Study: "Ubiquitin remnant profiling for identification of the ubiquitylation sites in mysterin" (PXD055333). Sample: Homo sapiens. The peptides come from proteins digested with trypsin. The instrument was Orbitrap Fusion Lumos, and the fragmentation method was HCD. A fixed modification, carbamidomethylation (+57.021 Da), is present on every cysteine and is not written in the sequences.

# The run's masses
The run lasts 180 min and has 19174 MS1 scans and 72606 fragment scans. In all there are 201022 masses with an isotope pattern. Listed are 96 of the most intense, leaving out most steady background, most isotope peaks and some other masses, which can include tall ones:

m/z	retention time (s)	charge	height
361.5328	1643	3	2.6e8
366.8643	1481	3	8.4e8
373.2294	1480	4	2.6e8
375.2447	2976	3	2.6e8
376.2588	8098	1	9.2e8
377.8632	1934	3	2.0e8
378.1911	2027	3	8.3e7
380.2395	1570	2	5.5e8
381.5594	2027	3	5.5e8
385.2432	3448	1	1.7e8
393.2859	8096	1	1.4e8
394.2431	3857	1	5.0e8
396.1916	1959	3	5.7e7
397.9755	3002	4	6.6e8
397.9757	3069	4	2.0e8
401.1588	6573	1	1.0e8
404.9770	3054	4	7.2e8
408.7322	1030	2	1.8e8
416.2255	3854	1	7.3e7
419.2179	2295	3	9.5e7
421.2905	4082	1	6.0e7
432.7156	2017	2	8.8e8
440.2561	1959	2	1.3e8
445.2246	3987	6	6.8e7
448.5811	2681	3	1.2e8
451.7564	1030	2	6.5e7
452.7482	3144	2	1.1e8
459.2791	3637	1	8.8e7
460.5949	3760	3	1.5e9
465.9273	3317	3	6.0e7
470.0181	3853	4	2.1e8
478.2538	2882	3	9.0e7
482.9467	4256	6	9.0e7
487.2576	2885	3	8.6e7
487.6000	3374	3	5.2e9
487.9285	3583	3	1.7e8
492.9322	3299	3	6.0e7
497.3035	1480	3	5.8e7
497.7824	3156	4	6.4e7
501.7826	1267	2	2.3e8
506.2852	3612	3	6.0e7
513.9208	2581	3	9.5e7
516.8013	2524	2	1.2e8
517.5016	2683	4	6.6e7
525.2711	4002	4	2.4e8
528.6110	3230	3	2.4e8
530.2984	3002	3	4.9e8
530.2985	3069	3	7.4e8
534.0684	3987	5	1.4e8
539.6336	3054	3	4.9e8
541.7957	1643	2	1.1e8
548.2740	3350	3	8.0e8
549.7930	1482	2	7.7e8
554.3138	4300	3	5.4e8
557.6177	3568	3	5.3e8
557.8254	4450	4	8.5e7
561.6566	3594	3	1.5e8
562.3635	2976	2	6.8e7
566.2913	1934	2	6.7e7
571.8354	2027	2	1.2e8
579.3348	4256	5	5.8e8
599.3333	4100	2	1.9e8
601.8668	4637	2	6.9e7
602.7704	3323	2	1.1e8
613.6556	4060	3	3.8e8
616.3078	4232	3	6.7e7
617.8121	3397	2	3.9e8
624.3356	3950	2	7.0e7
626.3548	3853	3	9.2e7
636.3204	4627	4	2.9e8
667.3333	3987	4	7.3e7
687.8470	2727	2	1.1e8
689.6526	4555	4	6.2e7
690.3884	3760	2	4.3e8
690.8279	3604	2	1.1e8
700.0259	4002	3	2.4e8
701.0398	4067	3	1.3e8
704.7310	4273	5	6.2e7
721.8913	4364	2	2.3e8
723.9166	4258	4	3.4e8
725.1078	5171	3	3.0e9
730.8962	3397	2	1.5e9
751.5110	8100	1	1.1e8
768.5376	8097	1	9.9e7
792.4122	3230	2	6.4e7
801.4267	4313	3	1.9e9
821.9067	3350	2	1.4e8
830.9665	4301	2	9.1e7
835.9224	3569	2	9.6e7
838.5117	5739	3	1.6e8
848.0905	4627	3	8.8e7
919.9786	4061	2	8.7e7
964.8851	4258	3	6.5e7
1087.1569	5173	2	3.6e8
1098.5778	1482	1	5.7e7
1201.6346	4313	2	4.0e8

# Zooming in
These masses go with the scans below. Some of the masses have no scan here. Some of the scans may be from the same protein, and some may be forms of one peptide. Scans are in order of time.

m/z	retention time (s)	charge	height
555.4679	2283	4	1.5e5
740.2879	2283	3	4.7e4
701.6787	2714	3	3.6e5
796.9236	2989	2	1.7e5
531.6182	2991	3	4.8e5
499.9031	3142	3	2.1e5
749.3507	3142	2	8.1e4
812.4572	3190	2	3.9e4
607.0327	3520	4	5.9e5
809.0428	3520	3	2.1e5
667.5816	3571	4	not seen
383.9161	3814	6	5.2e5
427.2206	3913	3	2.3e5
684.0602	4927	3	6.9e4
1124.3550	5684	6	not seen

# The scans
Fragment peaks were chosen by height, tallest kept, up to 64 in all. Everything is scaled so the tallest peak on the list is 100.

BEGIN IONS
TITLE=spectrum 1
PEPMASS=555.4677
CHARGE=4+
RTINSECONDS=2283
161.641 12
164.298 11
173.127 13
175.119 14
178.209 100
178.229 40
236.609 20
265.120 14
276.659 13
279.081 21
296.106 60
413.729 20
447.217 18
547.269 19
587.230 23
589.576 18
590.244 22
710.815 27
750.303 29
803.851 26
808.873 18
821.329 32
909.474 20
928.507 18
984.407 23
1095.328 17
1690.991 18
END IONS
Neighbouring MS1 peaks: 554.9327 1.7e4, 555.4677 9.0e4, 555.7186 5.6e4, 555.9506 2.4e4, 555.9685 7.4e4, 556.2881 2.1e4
Peak annotations: {"y1": 175.119, "y3^2+": 236.609, "a2": 296.106, "y4": 587.230, "y13^3+": 589.576, "y10^2+": 710.815, "y5": 750.303, "y12^2+": 803.851, "y6": 821.329, "y7": 984.407}
Interpretation: CYECGEK[GG]GHYAYDCHR 0.99

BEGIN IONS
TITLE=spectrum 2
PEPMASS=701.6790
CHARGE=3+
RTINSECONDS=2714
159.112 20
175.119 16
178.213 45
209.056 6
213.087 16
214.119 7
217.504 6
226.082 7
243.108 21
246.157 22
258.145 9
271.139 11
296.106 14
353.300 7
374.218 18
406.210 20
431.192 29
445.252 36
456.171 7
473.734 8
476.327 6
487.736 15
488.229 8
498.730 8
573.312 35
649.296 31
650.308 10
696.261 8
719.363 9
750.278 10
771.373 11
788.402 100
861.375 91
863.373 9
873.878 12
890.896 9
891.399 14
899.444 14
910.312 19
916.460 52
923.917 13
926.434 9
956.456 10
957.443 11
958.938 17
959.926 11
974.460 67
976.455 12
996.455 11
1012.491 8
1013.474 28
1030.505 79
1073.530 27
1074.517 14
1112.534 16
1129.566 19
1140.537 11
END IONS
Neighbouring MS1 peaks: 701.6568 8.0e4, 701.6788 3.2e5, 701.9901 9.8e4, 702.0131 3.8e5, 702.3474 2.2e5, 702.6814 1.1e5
Peak annotations: {"y1": 175.119, "int PD": 213.087, "int VN": 214.119, "int NQ": 243.108, "y2": 246.157, "int AQA": 271.139, "y3": 374.218, "b2": 406.210, "b6^2+": 431.192, "y4": 445.252, "int ENPD": 456.171, "b7^2+": 487.736, "y5": 573.312, "b4": 649.296, "y13-17^2+": 719.363, "y7-17": 771.373, "y7": 788.402, "b6": 861.375, "y8": 916.460, "b7-18": 956.456, "b7": 974.460, "y9-18": 1012.491, "y9-17": 1013.474, "y9": 1030.505, "b8": 1073.530, "y10": 1129.566}
Interpretation: YK[GG]ENPDIVNQSQQAQAR 0.99

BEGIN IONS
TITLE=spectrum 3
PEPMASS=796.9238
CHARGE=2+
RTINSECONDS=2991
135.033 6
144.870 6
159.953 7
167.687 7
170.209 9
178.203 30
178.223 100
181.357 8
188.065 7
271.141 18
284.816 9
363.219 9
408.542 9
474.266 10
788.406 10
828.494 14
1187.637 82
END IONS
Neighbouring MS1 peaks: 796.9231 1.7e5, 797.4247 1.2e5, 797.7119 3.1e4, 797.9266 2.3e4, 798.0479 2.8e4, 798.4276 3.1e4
Peak annotations: {"y4": 474.266, "p-17^2+": 788.406, "y7": 828.494, "y11": 1187.637}
Interpretation: YK[GG]SNSAQLLVEAR 0.90

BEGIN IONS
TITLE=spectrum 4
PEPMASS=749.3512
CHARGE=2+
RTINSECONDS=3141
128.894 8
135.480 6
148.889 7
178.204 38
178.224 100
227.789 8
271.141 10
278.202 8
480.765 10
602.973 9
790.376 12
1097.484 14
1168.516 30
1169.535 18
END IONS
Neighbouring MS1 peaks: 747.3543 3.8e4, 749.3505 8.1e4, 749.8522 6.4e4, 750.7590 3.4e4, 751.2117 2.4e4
Peak annotations: {"y7": 790.376, "y9": 1097.484, "y10": 1168.516}
Interpretation: SK[GG]ACFGAENLMR 0.90

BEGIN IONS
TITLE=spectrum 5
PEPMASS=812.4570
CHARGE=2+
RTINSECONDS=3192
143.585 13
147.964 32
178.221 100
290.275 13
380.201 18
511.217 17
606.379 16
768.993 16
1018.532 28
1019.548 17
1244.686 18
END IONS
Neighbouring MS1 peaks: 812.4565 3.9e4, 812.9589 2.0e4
Peak annotations: {"b2": 380.201, "b4": 606.379, "y10": 1018.532, "y12": 1244.686}
Interpretation: K[GG]HLLPVTTADLSSK 0.60

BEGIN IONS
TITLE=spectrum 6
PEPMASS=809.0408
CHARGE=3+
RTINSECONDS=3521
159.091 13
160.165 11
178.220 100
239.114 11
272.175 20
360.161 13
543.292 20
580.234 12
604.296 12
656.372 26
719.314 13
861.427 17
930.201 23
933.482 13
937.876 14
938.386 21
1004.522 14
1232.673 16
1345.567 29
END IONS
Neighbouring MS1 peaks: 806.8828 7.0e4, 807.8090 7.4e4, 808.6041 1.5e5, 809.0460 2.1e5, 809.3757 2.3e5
Peak annotations: {"Imm-W": 159.091, "a2": 272.175, "y5": 543.292, "y6": 656.372, "y8": 933.482, "y9": 1004.522}
Interpretation: WLTK[GG]CADDSETANYISAHTK 0.60

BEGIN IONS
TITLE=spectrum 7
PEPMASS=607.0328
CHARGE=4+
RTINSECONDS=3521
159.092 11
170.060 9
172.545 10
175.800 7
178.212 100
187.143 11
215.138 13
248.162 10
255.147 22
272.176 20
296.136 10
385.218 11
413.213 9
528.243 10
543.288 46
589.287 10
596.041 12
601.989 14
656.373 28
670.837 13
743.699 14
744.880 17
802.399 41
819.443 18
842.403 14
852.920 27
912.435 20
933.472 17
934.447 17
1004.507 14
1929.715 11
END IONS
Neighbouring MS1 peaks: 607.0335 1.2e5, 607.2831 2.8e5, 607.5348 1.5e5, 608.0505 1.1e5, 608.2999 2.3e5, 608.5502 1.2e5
Peak annotations: {"Imm-W": 159.092, "y2": 248.162, "a2": 272.176, "int SAH": 296.136, "y3": 385.218, "y5": 543.288, "y6": 656.373, "y7-17": 802.399, "y7": 819.443, "y8": 933.472, "y9": 1004.507}
Interpretation: WLTK[GG]CADDSETANYISAHTK 0.90

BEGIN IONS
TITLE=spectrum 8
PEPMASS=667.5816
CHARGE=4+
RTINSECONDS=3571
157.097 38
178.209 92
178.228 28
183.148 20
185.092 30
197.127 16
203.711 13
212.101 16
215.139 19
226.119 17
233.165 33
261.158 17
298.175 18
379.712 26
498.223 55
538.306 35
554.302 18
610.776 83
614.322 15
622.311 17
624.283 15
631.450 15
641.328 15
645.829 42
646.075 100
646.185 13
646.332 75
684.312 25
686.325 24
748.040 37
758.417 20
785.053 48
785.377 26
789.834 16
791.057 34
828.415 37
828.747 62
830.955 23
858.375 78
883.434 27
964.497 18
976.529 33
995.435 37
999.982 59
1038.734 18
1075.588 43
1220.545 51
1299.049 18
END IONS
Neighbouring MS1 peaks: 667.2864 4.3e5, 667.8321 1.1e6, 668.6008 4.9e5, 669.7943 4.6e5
Peak annotations: {"a2": 157.097, "b2": 185.092, "b3": 298.175, "y8^2+": 498.223, "y10^2+": 610.776, "y21^4+": 645.829, "y21^4+ 13C": 646.075, "y11^2+": 684.312, "y5": 686.325, "y20^3+": 828.415, "y20^3+ 13C": 828.747, "y7": 858.375, "y8": 995.435, "y17^2+": 999.982, "y10": 1220.545}
Interpretation: SPLEK[GG]PHNGLLFPQHGDYQYGR 0.90

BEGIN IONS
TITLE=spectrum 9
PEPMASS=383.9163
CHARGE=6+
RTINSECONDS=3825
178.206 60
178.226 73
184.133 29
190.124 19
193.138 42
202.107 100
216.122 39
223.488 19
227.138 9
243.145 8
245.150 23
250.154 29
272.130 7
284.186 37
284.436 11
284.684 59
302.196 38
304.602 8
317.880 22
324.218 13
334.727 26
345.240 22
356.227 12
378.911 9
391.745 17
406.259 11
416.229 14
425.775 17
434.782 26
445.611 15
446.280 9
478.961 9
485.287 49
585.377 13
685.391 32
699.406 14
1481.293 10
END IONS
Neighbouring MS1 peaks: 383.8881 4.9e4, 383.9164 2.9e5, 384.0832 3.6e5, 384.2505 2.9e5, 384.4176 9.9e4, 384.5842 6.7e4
Peak annotations: -
Interpretation: unknown

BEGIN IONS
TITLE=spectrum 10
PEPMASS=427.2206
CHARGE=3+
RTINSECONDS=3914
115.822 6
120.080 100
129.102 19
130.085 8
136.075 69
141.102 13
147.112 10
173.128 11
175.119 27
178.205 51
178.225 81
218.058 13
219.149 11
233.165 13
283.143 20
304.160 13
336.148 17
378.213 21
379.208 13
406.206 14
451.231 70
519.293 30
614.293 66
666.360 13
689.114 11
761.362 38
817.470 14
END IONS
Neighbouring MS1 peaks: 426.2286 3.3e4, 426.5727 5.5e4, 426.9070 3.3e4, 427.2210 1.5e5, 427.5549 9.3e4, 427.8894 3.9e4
Peak annotations: {"Imm-F": 120.080, "Imm-Y": 136.075, "y1": 175.119, "y2": 304.160, "a2": 378.213, "b2": 406.206, "y3": 451.231, "b3": 519.293, "y4": 614.293, "b4": 666.360, "y5": 761.362}
Interpretation: K[GG]YLFYFER 0.99

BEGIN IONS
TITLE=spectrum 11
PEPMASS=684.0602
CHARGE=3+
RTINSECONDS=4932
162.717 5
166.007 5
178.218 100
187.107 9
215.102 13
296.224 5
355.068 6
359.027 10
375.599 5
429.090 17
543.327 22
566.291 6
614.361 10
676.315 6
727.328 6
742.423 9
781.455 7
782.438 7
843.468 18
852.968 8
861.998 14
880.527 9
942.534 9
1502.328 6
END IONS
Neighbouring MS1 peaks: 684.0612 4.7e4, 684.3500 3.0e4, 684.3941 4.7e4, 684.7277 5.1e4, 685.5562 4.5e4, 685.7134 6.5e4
Peak annotations: {"a2": 187.107, "b2": 215.102, "y5": 543.327, "y6": 614.361, "y7": 742.423, "y8": 843.468, "y16^2+": 861.998, "y9": 942.534}
Interpretation: DVLPK[GG]LAGSLVTQAPISAR 0.90

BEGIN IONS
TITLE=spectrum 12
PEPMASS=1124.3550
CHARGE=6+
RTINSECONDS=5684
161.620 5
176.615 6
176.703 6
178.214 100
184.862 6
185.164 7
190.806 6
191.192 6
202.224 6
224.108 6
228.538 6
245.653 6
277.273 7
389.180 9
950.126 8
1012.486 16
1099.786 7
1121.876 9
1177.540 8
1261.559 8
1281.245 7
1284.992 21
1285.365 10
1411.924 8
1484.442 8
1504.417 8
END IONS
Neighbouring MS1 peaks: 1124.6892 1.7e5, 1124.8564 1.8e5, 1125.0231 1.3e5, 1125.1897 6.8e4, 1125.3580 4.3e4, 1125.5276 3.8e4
Peak annotations: -
Interpretation: no peptide assigned

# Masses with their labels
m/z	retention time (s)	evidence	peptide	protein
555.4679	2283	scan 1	CYECGEK[GG]GHYAYDCHR	SRSF7
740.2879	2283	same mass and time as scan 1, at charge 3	CYECGEK[GG]GHYAYDCHR	SRSF7
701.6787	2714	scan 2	YK[GG]ENPDIVNQSQQAQAR	ARIH2
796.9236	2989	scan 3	YK[GG]SNSAQLLVEAR	ARIH2
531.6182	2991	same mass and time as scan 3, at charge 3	YK[GG]SNSAQLLVEAR	ARIH2
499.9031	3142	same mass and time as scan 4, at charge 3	SK[GG]ACFGAENLMR	GNL3L
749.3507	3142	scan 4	SK[GG]ACFGAENLMR	GNL3L
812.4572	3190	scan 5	K[GG]HLLPVTTADLSSK (uncertain)	SLC35E1, if the peptide is right
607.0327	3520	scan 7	WLTK[GG]CADDSETANYISAHTK	ARIH2
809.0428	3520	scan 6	WLTK[GG]CADDSETANYISAHTK (uncertain)	ARIH2, if the peptide is right
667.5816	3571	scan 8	SPLEK[GG]PHNGLLFPQHGDYQYGR	SLC35E1
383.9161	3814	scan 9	unknown	-
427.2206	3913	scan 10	K[GG]YLFYFER	ARIH2
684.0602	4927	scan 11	DVLPK[GG]LAGSLVTQAPISAR	TTI1
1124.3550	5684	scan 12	unknown	-

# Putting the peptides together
- Scans 2, 3, 7 and 10: 4 peptides of E3 ubiquitin-protein ligase ARIH2 (ARIH2, O95376). These scans cover residues 109-121, 276-295, 343-359 and 364-371 of its 493 residues. Scan 6 may belong here too.